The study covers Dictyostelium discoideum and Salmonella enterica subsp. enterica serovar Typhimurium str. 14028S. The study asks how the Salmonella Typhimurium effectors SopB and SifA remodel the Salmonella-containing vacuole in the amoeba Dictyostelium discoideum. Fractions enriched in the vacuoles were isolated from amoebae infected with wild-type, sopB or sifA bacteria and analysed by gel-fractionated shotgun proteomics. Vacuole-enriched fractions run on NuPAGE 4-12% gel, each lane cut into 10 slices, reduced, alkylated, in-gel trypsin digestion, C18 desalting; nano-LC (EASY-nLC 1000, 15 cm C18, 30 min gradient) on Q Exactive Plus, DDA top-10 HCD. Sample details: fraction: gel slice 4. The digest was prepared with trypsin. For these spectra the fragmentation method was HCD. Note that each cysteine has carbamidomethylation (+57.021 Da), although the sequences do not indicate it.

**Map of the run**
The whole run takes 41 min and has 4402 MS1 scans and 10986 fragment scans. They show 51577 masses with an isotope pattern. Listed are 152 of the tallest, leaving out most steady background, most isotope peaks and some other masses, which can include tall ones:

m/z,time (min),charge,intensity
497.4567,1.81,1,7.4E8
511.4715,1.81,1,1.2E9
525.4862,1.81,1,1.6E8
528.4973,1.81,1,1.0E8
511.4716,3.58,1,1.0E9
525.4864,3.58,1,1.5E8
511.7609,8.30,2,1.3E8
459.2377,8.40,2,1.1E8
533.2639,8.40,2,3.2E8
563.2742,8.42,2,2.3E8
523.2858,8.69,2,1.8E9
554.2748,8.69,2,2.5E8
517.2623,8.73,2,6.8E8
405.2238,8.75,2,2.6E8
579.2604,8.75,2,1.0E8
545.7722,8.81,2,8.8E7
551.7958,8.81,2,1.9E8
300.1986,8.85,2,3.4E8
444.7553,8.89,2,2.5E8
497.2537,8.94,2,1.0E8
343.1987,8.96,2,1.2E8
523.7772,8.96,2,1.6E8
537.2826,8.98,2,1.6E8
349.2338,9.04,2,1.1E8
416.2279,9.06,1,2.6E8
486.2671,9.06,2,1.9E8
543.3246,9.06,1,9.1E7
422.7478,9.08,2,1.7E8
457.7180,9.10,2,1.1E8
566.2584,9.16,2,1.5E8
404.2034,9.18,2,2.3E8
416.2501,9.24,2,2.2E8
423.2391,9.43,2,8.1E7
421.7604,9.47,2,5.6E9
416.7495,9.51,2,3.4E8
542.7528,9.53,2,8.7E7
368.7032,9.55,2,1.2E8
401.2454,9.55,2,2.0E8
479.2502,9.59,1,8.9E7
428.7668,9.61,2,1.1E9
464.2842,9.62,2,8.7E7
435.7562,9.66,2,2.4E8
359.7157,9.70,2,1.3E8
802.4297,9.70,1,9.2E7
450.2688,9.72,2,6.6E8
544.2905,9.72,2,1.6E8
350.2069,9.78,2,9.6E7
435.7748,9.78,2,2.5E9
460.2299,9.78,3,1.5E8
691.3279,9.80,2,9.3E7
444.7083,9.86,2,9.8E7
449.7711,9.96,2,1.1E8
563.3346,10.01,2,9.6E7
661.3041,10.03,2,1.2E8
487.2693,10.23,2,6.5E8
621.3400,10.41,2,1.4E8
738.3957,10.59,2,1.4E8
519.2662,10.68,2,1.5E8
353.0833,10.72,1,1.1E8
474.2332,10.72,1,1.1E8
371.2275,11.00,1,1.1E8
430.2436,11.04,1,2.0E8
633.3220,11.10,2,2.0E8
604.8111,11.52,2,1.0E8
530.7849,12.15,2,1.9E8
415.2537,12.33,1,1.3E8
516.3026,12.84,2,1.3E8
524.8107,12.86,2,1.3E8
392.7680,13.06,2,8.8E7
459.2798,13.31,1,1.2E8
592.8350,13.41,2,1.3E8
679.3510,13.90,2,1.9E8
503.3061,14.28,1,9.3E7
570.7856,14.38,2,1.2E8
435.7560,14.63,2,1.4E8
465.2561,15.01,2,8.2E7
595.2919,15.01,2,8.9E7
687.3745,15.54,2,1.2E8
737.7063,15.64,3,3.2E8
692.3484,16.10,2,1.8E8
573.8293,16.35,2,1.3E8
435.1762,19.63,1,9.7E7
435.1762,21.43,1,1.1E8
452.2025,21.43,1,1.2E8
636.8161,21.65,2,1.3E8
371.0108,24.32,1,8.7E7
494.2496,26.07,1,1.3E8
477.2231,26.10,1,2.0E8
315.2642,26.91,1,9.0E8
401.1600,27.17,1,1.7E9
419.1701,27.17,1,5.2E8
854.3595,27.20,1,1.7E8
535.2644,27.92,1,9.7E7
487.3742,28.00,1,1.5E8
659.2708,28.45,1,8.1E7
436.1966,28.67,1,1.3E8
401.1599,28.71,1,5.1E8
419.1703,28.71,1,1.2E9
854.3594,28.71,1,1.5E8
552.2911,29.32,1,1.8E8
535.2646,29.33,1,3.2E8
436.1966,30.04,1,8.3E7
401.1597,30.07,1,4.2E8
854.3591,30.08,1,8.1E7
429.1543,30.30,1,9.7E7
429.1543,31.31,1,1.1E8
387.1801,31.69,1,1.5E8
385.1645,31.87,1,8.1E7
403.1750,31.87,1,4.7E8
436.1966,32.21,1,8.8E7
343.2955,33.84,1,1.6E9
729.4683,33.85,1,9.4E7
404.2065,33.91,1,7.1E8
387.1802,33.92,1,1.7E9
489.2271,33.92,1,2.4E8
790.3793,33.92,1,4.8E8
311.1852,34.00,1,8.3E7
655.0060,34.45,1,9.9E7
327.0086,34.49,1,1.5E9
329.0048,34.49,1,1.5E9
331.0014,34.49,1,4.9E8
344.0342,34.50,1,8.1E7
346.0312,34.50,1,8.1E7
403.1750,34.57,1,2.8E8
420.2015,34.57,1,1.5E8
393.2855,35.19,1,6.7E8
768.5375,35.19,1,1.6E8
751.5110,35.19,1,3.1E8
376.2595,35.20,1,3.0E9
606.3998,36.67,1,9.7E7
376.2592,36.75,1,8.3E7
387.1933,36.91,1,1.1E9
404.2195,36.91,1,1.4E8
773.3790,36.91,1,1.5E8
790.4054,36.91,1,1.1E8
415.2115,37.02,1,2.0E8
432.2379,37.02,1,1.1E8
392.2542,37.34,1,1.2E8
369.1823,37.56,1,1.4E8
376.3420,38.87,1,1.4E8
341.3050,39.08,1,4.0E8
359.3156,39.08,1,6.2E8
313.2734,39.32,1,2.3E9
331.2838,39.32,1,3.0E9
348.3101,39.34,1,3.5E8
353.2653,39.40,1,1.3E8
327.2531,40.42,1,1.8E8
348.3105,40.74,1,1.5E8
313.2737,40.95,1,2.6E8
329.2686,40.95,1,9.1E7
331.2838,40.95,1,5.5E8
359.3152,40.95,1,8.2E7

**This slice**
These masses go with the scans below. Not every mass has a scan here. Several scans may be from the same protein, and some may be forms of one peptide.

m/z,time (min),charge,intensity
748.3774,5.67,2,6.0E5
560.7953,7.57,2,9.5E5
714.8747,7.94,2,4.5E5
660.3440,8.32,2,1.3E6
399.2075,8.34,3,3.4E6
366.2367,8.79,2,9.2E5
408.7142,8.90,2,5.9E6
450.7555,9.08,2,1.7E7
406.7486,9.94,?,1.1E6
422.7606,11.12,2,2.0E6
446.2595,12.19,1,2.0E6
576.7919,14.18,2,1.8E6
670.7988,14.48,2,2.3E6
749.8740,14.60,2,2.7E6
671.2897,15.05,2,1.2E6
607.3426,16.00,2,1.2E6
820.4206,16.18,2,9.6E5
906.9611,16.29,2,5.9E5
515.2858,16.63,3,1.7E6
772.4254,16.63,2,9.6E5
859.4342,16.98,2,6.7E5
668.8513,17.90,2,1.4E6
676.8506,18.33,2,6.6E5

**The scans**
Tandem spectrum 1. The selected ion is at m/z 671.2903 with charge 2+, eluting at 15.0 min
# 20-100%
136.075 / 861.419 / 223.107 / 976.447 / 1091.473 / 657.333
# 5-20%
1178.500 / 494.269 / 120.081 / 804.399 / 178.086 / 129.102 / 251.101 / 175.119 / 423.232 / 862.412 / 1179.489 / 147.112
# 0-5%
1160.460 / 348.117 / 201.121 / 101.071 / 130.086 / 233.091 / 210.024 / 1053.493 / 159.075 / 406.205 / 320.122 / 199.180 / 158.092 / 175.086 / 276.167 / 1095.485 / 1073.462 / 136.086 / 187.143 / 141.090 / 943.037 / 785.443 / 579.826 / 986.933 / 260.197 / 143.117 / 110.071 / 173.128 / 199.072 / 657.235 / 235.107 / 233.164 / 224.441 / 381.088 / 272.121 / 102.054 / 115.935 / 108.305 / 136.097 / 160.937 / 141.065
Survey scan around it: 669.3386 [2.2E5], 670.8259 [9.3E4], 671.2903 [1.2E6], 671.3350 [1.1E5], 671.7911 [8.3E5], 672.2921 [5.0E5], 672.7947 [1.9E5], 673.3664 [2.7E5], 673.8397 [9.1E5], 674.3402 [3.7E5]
Ions assigned: y1 = 175.119, y2 = 276.167, y3 = 423.232, y4 = 494.269, y5 = 657.333, y6 = 804.399, y7 = 861.419, y8 = 976.447, y9 = 1091.473, y10 = 1178.500, b2 = 251.101, y1-NH3 = 158.092, y3-NH3 = 406.205, y9-H2O = 1073.462, b2-H2O = 233.091, b3-H2O = 348.117, a2 = 223.107, int YA = 235.107, int N(deam)GF = 320.122, imm F = 120.081, imm Y = 136.075
Peptide: YSDN(deam)GFYAFTR
How sure: very strong
Could also be: -

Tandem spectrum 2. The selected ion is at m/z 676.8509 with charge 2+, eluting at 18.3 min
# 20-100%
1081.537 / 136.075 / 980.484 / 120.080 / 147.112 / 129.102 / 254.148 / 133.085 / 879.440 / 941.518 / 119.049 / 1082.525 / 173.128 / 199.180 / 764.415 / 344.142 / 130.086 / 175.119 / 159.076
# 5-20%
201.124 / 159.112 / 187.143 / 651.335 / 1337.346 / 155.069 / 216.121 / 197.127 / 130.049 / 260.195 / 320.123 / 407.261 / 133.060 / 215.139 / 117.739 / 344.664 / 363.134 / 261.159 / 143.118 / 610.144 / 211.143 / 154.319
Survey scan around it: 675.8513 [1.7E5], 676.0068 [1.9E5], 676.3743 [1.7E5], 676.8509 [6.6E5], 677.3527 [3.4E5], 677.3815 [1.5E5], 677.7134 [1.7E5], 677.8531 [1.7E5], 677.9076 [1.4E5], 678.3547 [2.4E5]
Ions assigned: y1 = 147.112, y2 = 260.195, y3 = 407.261, y5 = 651.335, y6 = 764.415, y7 = 879.440, y8 = 980.484, y9 = 1081.537, b2 = 159.076, y1-H2O = 129.102, y1-NH3 = 130.086, b3-H2O = 254.148, int SI-CO = 173.128, int IT-CO = 187.143, int IT-H2O = 197.127, int SI = 201.124, int IT = 215.139, int FI = 261.159, int DLD = 344.142, imm F = 120.080
Peptide: ASITTDLDEFIK
How sure: very strong
Could also be: -

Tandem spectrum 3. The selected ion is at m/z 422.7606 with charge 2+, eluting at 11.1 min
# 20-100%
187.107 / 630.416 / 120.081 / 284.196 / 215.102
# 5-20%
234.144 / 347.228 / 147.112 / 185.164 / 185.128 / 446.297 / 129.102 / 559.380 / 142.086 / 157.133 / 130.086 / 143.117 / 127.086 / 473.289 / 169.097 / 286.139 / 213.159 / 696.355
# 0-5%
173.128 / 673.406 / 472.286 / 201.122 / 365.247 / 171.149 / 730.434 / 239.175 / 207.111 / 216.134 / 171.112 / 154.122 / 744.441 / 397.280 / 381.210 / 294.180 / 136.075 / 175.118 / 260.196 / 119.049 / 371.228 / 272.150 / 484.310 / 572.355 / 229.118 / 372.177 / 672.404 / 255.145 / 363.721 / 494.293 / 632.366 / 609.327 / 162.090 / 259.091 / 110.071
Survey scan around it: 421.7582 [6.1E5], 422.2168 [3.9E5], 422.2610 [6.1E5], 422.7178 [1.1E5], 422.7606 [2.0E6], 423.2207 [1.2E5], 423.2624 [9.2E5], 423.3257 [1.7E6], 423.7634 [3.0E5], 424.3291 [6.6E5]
Ions assigned: y1 = 147.112, y2 = 234.144, y3 = 347.228, y4 = 446.297, y5 = 559.380, y6 = 630.416, y7++ = 365.247, b2 = 215.102, b3 = 286.139, y1-H2O = 129.102, y1-NH3 = 130.086, y2-H2O = 216.134, b4-H2O = 381.210, a2 = 187.107, int VA-CO = 143.117, int AL-CO = 157.133, int VA = 171.112, int IS-CO = 173.128, int AL = 185.128, int LV-CO = 185.164, int IS = 201.122, int LV = 213.159, int VAL = 284.196, int ALVI = 397.280
Peptide: DVALVISK
How sure: very strong
Could also be: -

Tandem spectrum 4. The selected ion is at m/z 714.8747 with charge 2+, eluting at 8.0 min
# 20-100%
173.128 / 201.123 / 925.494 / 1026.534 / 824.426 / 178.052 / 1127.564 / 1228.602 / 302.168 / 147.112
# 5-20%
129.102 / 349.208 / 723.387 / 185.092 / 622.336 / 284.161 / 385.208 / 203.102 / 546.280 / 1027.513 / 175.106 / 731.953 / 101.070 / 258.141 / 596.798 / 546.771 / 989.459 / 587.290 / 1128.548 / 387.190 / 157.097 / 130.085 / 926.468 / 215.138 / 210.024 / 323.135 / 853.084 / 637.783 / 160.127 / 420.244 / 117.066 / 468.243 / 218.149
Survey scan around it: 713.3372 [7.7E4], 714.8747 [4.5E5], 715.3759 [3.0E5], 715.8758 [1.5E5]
Ions assigned: y1 = 147.112, y3 = 349.208, y4 = 420.244, y6 = 622.336, y7 = 723.387, y8 = 824.426, y9 = 925.494, y10 = 1026.534, y11 = 1127.564, b2 = 201.123, b3 = 302.168, y1-H2O = 129.102, y1-NH3 = 130.085, b3-H2O = 284.161, b4-H2O = 385.208, a2 = 173.128, int TT-CO = 175.106, int TT-H2O = 185.092, int TT = 203.102, int LT = 215.138
Peptide: SLTTTTTTTTATTK
How sure: very strong
Could also be: -

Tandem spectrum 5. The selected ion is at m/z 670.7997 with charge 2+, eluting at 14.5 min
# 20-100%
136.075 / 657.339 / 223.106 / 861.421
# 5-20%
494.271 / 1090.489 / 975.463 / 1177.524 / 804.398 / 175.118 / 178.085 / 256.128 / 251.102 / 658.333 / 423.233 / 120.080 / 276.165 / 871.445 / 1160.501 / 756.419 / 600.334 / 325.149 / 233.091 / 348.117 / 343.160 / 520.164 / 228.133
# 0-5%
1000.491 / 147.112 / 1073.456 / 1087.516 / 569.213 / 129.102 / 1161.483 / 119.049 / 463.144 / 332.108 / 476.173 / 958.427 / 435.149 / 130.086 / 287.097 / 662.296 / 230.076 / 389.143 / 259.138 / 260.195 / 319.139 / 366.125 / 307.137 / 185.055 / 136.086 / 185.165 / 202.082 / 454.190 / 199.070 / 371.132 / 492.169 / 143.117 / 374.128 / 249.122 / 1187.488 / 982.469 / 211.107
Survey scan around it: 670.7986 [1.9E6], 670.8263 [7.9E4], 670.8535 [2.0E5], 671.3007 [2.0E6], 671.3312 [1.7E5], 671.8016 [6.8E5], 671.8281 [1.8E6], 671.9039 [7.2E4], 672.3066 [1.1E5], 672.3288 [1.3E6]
Compared with scan 1, this peptide measures about 0.98 Da lighter. Shared peaks include scan 1's b2, y1, y2, y3, y4, y5, y6 and y7. Moved by the same mass: scan 1's y8 to 975.463, y9 to 1090.489, y10 to 1177.524.
Ions assigned: y1 = 175.118, y2 = 276.165, y3 = 423.233, y4 = 494.271, y5 = 657.339, y6 = 804.398, y7 = 861.421, y8 = 975.463, y9 = 1090.489, y10 = 1177.524, b2 = 251.102, b3 = 366.125, y2-NH3 = 259.138, y8-NH3 = 958.427, y9-NH3 = 1073.456, y10-NH3 = 1160.501, b2-H2O = 233.091, b3-H2O = 348.117, b4-NH3 = 463.144, b5-NH3 = 520.164, a2 = 223.106, int DN-CO = 202.082, int DN = 230.076, int FT = 249.122, int DNG = 287.097, int NGF = 319.139, int SDNG = 374.128, imm F = 120.080, imm Y = 136.075
Peptide: YSDNGFYAFTR
How sure: very strong
Could also be: -

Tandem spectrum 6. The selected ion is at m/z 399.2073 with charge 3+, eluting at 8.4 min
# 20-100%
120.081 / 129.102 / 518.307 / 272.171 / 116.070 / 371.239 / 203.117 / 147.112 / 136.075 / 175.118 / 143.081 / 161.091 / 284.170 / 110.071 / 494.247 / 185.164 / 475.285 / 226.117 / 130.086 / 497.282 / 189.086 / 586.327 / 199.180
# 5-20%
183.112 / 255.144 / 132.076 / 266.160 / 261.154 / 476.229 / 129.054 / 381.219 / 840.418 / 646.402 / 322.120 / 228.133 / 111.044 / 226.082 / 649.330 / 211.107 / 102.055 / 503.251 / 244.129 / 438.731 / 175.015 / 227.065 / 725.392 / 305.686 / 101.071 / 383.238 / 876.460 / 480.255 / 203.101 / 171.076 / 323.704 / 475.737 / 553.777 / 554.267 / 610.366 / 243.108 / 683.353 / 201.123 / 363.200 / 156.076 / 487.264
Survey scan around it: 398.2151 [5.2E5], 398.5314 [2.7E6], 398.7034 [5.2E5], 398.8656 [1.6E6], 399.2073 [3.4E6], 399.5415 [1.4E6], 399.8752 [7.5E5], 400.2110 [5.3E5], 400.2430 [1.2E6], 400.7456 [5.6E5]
Ions assigned: y1 = 147.112, y2 = 284.170, y3 = 383.238, y4 = 497.282, y5 = 610.366, y5++ = 305.686, y6 = 725.392, y6++ = 363.200, y7 = 840.418, b2 = 228.133, y1-H2O = 129.102, y1-NH3 = 130.086, y2-H2O = 266.160, y4-NH3 = 480.255, y8-H2O++ = 475.737, y8-NH3++ = 476.229, b2-NH3 = 211.107, imm Q = 101.071, imm H = 110.071
Peptide: LNQDDLNVHK
How sure: very strong
Could also be: -

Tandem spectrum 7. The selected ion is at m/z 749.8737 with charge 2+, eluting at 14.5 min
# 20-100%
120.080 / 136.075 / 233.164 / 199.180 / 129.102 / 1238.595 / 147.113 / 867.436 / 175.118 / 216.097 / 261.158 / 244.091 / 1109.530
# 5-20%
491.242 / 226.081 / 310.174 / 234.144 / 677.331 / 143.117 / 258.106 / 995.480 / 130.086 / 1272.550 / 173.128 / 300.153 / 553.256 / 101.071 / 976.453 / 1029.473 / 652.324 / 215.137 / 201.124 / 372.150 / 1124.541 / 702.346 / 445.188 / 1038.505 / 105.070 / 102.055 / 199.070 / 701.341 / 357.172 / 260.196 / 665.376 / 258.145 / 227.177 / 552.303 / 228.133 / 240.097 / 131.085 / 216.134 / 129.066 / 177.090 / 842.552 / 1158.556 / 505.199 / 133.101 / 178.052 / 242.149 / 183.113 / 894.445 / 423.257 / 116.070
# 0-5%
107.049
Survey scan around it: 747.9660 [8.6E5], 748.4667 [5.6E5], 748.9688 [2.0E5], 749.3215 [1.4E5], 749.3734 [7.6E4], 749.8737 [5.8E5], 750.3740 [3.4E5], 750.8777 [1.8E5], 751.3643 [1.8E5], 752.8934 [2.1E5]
Ions assigned: y1 = 147.113, y2 = 310.174, y3 = 423.257, y4 = 552.303, y5 = 665.376, y7 = 867.436, y8 = 995.480, y9 = 1124.541, y10 = 1238.595, b2 = 261.158, y1-H2O = 129.102, y1-NH3 = 130.086, a2 = 233.164, int QS = 216.097, int NE-H2O = 226.081, int LN = 228.133, int EQ-H2O = 240.097, int NE = 244.091, int EQ = 258.106, int LNE = 357.172, int NEQ = 372.150, int SDIE = 445.188, imm Q = 101.071, imm E = 102.055, imm F = 120.080, imm Y = 136.075
Peptide: FLNEQSDIELYK
How sure: very strong
Could also be: -

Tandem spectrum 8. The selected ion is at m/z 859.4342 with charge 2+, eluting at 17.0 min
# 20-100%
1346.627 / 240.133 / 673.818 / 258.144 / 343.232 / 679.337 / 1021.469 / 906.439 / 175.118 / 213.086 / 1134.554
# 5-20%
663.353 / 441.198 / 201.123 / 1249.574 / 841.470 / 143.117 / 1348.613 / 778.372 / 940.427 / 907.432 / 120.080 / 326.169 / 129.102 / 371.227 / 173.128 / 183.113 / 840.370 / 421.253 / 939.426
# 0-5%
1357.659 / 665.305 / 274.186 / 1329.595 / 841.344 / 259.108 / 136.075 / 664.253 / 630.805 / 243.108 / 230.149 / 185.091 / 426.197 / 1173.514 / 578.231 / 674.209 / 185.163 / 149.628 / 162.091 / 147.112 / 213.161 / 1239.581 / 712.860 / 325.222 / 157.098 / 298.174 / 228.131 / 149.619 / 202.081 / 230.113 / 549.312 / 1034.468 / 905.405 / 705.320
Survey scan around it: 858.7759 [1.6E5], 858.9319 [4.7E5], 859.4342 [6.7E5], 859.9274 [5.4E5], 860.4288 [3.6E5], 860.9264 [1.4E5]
Ions assigned: y1 = 175.118, y2 = 274.186, y3 = 421.253, y4 = 549.312, y5 = 663.353, y7 = 906.439, y8 = 1021.469, y9 = 1134.554, y10 = 1249.574, y11 = 1346.627, y11++ = 673.818, b2 = 201.123, b3 = 258.144, b4 = 371.227, y11-NH3 = 1329.595, y11-NH3++ = 665.305, b2-H2O = 183.113, b3-H2O = 240.133, a2 = 173.128, a3 = 230.149, a4 = 343.232, int PD-CO = 185.091, int PD = 213.086, int NQ = 243.108, int LPD = 326.169, int PDLD = 441.198, imm F = 120.080
Peptide: LSGLPDLDQDNQFVR isolated at M+1
How sure: very strong
Could also be: -

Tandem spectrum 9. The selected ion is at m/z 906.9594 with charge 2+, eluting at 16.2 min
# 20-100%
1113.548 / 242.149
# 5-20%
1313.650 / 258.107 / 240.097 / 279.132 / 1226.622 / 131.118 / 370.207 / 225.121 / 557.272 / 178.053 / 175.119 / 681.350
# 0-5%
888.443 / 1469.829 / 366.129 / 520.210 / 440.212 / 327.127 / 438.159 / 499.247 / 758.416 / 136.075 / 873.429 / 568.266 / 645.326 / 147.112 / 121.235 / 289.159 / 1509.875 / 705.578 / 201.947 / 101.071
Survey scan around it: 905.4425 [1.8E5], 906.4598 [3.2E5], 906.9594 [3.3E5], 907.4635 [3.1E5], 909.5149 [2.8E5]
Ions assigned: y1 = 175.119, y2 = 289.159, y5 = 645.326, y6 = 758.416, y9 = 1113.548, y9++ = 557.272, y10 = 1226.622, y11 = 1313.650, b2 = 242.149, b3 = 370.207, b4 = 499.247, b2-NH3 = 225.121, b5-H2O = 568.266, b6-H2O = 681.350, int QE-H2O = 240.097, int QE = 258.107, imm Q = 101.071
Peptide: LQQESLPEEIENLNR isolated at M+1
How sure: very strong
Could also be: -

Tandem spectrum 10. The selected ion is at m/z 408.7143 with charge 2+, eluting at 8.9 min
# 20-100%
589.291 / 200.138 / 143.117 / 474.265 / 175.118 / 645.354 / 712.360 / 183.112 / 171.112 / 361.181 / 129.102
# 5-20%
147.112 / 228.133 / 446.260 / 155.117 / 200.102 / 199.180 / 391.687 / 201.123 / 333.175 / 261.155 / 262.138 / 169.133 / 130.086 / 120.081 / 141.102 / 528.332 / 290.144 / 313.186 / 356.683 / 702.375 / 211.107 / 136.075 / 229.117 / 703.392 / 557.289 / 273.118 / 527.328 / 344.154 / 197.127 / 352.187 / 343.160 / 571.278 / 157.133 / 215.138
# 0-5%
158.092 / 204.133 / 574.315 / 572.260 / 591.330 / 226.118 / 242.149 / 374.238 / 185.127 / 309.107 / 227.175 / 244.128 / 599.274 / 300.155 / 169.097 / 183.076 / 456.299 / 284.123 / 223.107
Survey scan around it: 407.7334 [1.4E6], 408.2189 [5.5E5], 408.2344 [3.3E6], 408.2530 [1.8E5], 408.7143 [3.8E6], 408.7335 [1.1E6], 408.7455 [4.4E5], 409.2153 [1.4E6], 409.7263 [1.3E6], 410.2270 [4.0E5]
Ions assigned: y1 = 175.118, y2 = 290.144, y3 = 361.181, y4 = 474.265, y5 = 589.291, y6 = 702.375, b2 = 228.133, b3 = 343.160, y1-NH3 = 158.092, y2-NH3 = 273.118, y3-NH3 = 344.154, y5-H2O = 571.278, y5-NH3 = 572.260, b2-NH3 = 211.107, a2 = 200.138, int LA-CO = 157.133, int LA = 185.127, int LD-CO = 201.123, int LD = 229.117, int DLA = 300.155
Peptide: NLDLADR
How sure: very strong
Could also be: -

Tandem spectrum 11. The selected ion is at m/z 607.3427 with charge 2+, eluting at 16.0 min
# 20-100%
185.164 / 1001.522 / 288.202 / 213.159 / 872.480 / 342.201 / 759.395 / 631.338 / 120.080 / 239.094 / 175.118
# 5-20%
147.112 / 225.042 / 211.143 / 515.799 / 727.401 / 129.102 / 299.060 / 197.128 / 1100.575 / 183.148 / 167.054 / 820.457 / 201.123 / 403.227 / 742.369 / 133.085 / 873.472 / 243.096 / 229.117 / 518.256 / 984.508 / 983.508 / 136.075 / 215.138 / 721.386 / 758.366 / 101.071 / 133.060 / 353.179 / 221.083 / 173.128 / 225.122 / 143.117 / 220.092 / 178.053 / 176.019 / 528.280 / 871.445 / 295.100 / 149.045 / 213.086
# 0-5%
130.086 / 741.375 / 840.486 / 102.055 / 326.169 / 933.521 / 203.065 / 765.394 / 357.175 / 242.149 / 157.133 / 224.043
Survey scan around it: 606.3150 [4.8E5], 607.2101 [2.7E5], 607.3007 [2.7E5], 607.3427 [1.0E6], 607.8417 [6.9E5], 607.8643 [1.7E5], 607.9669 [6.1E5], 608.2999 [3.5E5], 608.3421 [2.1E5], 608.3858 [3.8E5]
Ions assigned: y1 = 175.118, y2 = 288.202, y3 = 403.227, y4 = 518.256, y5 = 631.338, y6 = 759.395, y7 = 872.480, y8 = 1001.522, b2 = 213.159, b3 = 342.201, y6-NH3 = 742.369, y8-H2O = 983.508, a2 = 185.164, int VE-CO = 201.123, int VE = 229.117, int IQ = 242.149, int QLD = 357.175, imm Q = 101.071, imm E = 102.055, y8-H2O 13C = 984.508
Peptide: IVEIQLDDLR
How sure: very strong
Could also be: -

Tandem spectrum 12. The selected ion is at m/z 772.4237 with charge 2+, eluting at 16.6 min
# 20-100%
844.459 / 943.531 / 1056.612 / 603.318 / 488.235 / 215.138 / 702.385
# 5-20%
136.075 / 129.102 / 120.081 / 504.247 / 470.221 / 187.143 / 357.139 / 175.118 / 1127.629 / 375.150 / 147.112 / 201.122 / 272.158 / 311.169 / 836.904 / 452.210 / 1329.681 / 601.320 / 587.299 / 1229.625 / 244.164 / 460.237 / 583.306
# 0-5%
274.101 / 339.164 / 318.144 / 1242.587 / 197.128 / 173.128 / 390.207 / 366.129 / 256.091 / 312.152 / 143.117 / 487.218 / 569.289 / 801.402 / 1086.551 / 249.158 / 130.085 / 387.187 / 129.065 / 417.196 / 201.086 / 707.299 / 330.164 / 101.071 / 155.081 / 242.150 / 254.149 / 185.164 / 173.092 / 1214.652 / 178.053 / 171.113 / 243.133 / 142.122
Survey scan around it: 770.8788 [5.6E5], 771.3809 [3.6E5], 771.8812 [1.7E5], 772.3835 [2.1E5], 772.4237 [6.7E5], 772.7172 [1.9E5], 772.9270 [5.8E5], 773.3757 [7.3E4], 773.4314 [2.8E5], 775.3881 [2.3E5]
Ions assigned: y1 = 175.118, y3 = 390.207, y4 = 504.247, y5 = 603.318, y6 = 702.385, y8 = 844.459, y9 = 943.531, y10 = 1056.612, b2 = 215.138, b3 = 330.164, b4 = 417.196, b5 = 488.235, b6 = 601.320, b2-H2O = 197.128, b3-H2O = 312.152, b5-H2O = 470.221, b6-H2O = 583.306, a2 = 187.143, a5 = 460.237, int VA-CO = 143.117, int VA = 171.113, int VAA = 242.150, int SAL-H2O = 254.149, int DSA-H2O = 256.091, int SAL = 272.158, int DSA = 274.101, int TDSA = 375.150, int DSAL = 387.187, imm Q = 101.071
Peptide: ITDSALVAAVVNSQR
How sure: very strong
Could also be: -

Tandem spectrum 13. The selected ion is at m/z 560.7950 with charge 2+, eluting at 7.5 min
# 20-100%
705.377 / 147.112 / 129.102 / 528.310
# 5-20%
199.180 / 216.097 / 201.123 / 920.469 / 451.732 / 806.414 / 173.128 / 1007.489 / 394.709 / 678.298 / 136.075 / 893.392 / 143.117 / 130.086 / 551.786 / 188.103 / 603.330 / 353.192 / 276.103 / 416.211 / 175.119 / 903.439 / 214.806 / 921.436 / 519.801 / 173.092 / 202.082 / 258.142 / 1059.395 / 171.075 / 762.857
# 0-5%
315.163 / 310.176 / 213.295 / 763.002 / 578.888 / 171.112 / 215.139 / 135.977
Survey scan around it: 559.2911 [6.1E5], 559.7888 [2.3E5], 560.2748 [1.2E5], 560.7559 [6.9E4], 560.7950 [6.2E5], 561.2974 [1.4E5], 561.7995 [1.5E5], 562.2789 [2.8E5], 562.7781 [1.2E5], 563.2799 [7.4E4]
Ions assigned: y1 = 147.112, y7 = 705.377, y7++ = 353.192, y8 = 806.414, y9 = 920.469, y10 = 1007.489, b2 = 201.123, b3 = 315.163, b4 = 416.211, y1-H2O = 129.102, y1-NH3 = 130.086, y8-H2O++ = 394.709, y9-NH3 = 903.439, y9-H2O++ = 451.732, a2 = 173.128, precursor-H2O++ = 551.786, int NT-CO = 188.103, int SN = 202.082, int NT = 216.097
Peptide: LSNTPSSSSLK
How sure: strong
Could also be: -

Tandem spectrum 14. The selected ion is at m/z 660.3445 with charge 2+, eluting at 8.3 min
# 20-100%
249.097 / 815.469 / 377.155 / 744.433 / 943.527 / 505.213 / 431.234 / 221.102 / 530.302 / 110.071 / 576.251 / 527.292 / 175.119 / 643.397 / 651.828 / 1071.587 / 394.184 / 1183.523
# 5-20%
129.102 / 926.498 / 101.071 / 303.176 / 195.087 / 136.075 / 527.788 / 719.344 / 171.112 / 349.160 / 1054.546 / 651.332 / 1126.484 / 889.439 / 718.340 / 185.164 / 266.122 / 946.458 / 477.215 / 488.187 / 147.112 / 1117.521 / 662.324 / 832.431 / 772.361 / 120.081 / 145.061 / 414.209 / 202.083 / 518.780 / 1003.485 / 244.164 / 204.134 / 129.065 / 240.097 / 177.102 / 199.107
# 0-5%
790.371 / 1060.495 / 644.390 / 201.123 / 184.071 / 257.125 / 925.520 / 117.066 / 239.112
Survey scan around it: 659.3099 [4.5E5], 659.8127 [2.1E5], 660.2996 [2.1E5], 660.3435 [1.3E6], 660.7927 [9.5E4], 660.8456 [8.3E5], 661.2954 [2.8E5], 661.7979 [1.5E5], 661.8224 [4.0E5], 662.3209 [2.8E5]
Ions assigned: y1 = 175.119, y2 = 303.176, y3 = 431.234, y4 = 530.302, y6 = 744.433, y7 = 815.469, y8 = 943.527, y9 = 1071.587, b2 = 249.097, b3 = 377.155, b4 = 505.213, b5 = 576.251, y3-NH3 = 414.209, y8-H2O = 925.520, y8-NH3 = 926.498, y9-H2O++ = 527.292, y9-NH3++ = 527.788, b4-NH3 = 488.187, a2 = 221.102, a3 = 349.160, a4 = 477.215, precursor-H2O++ = 651.332, precursor-NH3++ = 651.828, int QQ = 257.125, int HQ = 266.122, int HQQ = 394.184, imm Q = 101.071, imm H = 110.071
Peptide: (pyro)-QHQQATLVQQR
How sure: very strong
Could also be: -

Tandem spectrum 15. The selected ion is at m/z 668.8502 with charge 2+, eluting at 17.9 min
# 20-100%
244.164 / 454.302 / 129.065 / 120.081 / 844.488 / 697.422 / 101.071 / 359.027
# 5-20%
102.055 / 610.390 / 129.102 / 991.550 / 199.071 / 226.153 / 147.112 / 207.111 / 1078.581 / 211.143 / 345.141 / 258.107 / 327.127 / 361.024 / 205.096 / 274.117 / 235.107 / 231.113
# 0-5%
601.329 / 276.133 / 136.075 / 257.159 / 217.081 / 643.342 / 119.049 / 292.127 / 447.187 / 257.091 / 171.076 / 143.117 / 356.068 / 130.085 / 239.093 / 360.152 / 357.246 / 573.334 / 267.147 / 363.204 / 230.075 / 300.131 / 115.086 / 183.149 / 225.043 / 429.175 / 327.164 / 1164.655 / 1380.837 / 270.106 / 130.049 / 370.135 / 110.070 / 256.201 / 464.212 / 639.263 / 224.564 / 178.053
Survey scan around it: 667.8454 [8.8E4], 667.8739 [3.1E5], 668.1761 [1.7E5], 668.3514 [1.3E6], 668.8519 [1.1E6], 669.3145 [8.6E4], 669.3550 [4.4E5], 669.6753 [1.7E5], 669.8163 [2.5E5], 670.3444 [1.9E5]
Ions assigned: y1 = 147.112, y2 = 244.164, y3 = 357.246, y4 = 454.302, y6 = 610.390, y7 = 697.422, y8 = 844.488, y9 = 991.550, y10 = 1078.581, b2 = 129.065, b3 = 258.107, b4 = 345.141, y1-H2O = 129.102, y1-NH3 = 130.085, y2-H2O = 226.153, b4-H2O = 327.127, a2 = 101.071, int PL-CO = 183.149, int ES-H2O = 199.071, int SF-CO = 207.111, int PL = 211.143, int ES = 217.081, int SF = 235.107, int FSG-H2O = 274.117, int FSG = 292.127, imm E = 102.055, imm F = 120.081
Peptide: GAESFFSGVPLPK isolated at M+1
How sure: very strong
Could also be: -

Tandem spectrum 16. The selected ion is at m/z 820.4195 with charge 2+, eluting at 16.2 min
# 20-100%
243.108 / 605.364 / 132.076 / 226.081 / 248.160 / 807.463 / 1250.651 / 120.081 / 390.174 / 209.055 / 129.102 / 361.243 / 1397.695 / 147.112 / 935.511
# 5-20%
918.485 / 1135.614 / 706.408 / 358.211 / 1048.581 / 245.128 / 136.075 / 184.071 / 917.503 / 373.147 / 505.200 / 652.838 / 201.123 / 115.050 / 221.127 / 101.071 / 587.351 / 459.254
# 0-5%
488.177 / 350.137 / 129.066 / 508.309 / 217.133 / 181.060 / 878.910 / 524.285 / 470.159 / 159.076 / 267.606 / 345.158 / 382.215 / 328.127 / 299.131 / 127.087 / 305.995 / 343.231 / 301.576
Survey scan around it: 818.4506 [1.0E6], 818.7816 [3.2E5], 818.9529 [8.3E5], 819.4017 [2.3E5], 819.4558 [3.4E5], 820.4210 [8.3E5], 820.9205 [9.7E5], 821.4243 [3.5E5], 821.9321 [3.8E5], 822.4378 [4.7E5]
Ions assigned: y1 = 147.112, y2 = 248.160, y3 = 361.243, y4 = 508.309, y5 = 605.364, y6 = 706.408, y7 = 807.463, y8 = 935.511, y9 = 1048.581, y10 = 1135.614, y11 = 1250.651, b2 = 243.108, b3 = 390.174, b4 = 505.200, y1-H2O = 129.102, y3-H2O = 343.231, y5-H2O = 587.351, y8-H2O = 917.503, y8-NH3 = 918.485, y8-H2O++ = 459.254, b2-NH3 = 226.081, b3-NH3 = 373.147, b4-NH3 = 488.177, int SL = 201.123, int PF-CO = 217.133, int PF = 245.128, int PFI = 358.211, imm Q = 101.071, imm F = 120.081
Peptide: NQFDSLQTTPFITK
How sure: very strong
Could also be: -

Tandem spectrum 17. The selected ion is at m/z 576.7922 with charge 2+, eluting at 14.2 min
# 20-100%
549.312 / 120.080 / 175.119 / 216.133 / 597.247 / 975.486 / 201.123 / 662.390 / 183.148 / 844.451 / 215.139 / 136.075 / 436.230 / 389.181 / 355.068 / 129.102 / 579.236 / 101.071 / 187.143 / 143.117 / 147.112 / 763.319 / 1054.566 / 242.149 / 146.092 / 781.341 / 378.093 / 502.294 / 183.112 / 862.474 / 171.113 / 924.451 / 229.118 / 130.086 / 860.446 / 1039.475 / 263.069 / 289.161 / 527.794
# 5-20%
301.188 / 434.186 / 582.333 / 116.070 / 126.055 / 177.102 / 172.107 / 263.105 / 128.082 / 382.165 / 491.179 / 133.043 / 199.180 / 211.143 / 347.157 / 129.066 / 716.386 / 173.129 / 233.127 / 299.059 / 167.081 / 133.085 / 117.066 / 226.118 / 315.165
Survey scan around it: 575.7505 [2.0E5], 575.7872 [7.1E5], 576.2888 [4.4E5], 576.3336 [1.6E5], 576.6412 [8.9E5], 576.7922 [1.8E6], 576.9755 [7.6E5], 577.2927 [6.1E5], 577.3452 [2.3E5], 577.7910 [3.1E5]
Ions assigned: y1 = 175.119, y2 = 289.161, y3 = 436.230, y4 = 549.312, y5 = 662.390, y7 = 924.451, y8 = 1039.475, b2 = 229.118, b4 = 491.179, y8-CH4SO = 975.486, a2 = 201.123, int DDM(ox) = 378.093, imm F = 120.080
Peptide: IDDM(ox)ILFNR
How sure: very strong
Could also be: -

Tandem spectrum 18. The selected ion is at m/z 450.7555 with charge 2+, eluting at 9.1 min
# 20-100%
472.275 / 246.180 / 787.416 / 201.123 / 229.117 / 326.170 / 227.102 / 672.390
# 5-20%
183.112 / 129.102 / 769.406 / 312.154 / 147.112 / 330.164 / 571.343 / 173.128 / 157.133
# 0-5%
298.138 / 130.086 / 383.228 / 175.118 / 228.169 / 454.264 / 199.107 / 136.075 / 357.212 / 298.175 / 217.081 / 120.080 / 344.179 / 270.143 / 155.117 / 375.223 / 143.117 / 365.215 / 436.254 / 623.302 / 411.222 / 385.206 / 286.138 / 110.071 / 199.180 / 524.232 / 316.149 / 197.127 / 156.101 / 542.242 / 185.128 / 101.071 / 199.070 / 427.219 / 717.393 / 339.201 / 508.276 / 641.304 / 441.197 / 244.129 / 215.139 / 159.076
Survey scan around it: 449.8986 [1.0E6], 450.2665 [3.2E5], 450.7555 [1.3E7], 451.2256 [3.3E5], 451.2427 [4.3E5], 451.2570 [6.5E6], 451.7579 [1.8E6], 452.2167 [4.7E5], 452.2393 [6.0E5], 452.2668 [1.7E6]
Ions assigned: y1 = 147.112, y2 = 246.180, y3 = 375.223, y4 = 472.275, y5 = 571.343, y6 = 672.390, y7 = 787.416, b2 = 229.117, b3 = 330.164, y1-H2O = 129.102, y1-NH3 = 130.086, y2-H2O = 228.169, y3-H2O = 357.212, y4-H2O = 454.264, y7-H2O = 769.406, y7-H2O++ = 385.206, b3-H2O = 312.154, b4-H2O = 411.222, b5-H2O = 508.276, a2 = 201.123, int VP = 197.127, int DT-H2O = 199.070, int PE-CO = 199.107, int DT = 217.081, int PE = 227.102, int DTV-H2O = 298.138, int TVP = 298.175, int DTV = 316.149, int VPE = 326.170, int TVPE = 427.219
Peptide: IDTVPEVK
How sure: very strong
Could also be: -

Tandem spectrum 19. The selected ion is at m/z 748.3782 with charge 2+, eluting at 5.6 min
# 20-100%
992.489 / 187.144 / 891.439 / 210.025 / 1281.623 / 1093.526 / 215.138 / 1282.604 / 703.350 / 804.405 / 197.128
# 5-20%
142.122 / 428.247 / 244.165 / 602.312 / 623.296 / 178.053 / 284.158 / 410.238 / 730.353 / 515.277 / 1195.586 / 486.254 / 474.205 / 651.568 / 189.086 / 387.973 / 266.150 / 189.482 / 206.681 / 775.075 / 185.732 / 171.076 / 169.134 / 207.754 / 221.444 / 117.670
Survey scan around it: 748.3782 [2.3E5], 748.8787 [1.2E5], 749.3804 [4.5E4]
Ions assigned: y2 = 244.165, y4 = 428.247, y5 = 515.277, y6 = 602.312, y7 = 703.350, y8 = 804.405, y9 = 891.439, y10 = 992.489, y11 = 1093.526, y13 = 1281.623, b2 = 215.138, y4-H2O = 410.238, b2-H2O = 197.128, b3-H2O = 284.158, b5-H2O = 486.254, a2 = 187.144, int TS-H2O = 171.076, int TS = 189.086
Peptide: LTSTTTSTTSSPSPK
How sure: very strong
Could also be: -

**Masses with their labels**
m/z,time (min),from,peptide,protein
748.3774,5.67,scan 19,LTSTTTSTTSSPSPK,Uncharacterized protein (Q54Y28)
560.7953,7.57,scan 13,LSNTPSSSSLK,Uncharacterized protein (Q54Y28)
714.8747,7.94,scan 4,SLTTTTTTTTATTK,Uncharacterized protein (Q54Y28)
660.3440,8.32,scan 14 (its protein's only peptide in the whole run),(pyro)-QHQQATLVQQR,dwwA (rests on one peptide)
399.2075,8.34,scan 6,LNQDDLNVHK,Tetratricopeptide-like helical domain-containing protein (Q869X1)
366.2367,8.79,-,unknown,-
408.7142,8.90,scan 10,NLDLADR,Tetratricopeptide-like helical domain-containing protein (Q869X1)
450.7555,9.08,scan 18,IDTVPEVK,amyA
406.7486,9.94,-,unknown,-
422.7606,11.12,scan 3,DVALVISK,AAA ATPase domain-containing protein (Q54I27)
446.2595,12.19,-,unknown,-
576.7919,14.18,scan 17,IDDM(ox)ILFNR,AAA ATPase domain-containing protein (Q54I27)
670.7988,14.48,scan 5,YSDNGFYAFTR,amyA
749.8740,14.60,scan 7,FLNEQSDIELYK,amyA
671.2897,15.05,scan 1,YSDN(deam)GFYAFTR,amyA
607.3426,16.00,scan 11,IVEIQLDDLR,AAA ATPase domain-containing protein (Q54I27)
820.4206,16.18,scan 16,NQFDSLQTTPFITK,DUF4460 domain-containing protein (Q86K67)
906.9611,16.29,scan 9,LQQESLPEEIENLNR isolated at M+1,AAA ATPase domain-containing protein (Q54I27)
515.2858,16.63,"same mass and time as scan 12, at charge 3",ITDSALVAAVVNSQR,AAA ATPase domain-containing protein (Q54I27)
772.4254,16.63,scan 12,ITDSALVAAVVNSQR,AAA ATPase domain-containing protein (Q54I27)
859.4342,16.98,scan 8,LSGLPDLDQDNQFVR isolated at M+1,amyA
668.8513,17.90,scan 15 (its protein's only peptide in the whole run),GAESFFSGVPLPK isolated at M+1,dwwA (rests on one peptide)
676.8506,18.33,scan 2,ASITTDLDEFIK,DUF4460 domain-containing protein (Q86K67)

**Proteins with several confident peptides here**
- Scans 1, 5, 7, 8 and 18: 4 peptides of alpha-amylase (amyA, Q54TS5). These scans cover residues 181-195, 216-223, 311-322 and 394-404 of its 470 residues.
- Scans 2 and 16: 2 peptides of DUF4460 domain-containing protein (DDB_G0277327, Q86K67). These scans cover residues 300-311 and 600-613 of its 1117 residues.
- Scans 3, 9, 11, 12 and 17: 5 peptides of AAA ATPase domain-containing protein (DDB_G0289047, Q54I27). These scans cover residues 300-314, 338-352, 470-477, 692-700 and 709-718 of its 795 residues.
- Scans 4, 13 and 19: 3 peptides of Uncharacterized protein (DDB_G0278453, Q54Y28). These scans cover residues 212-226, 237-250 and 300-310 of its 823 residues.
- Scans 6 and 10: 2 peptides of Tetratricopeptide-like helical domain-containing protein (DDB_G0275075, Q869X1). These scans cover residues 252-261 and 442-448 of its 814 residues.
- Scans 14 and 15: 2 peptides of WW domain-containing protein A (dwwA, Q54T86). These scans cover residues 290-302 and 557-567 of its 568 residues.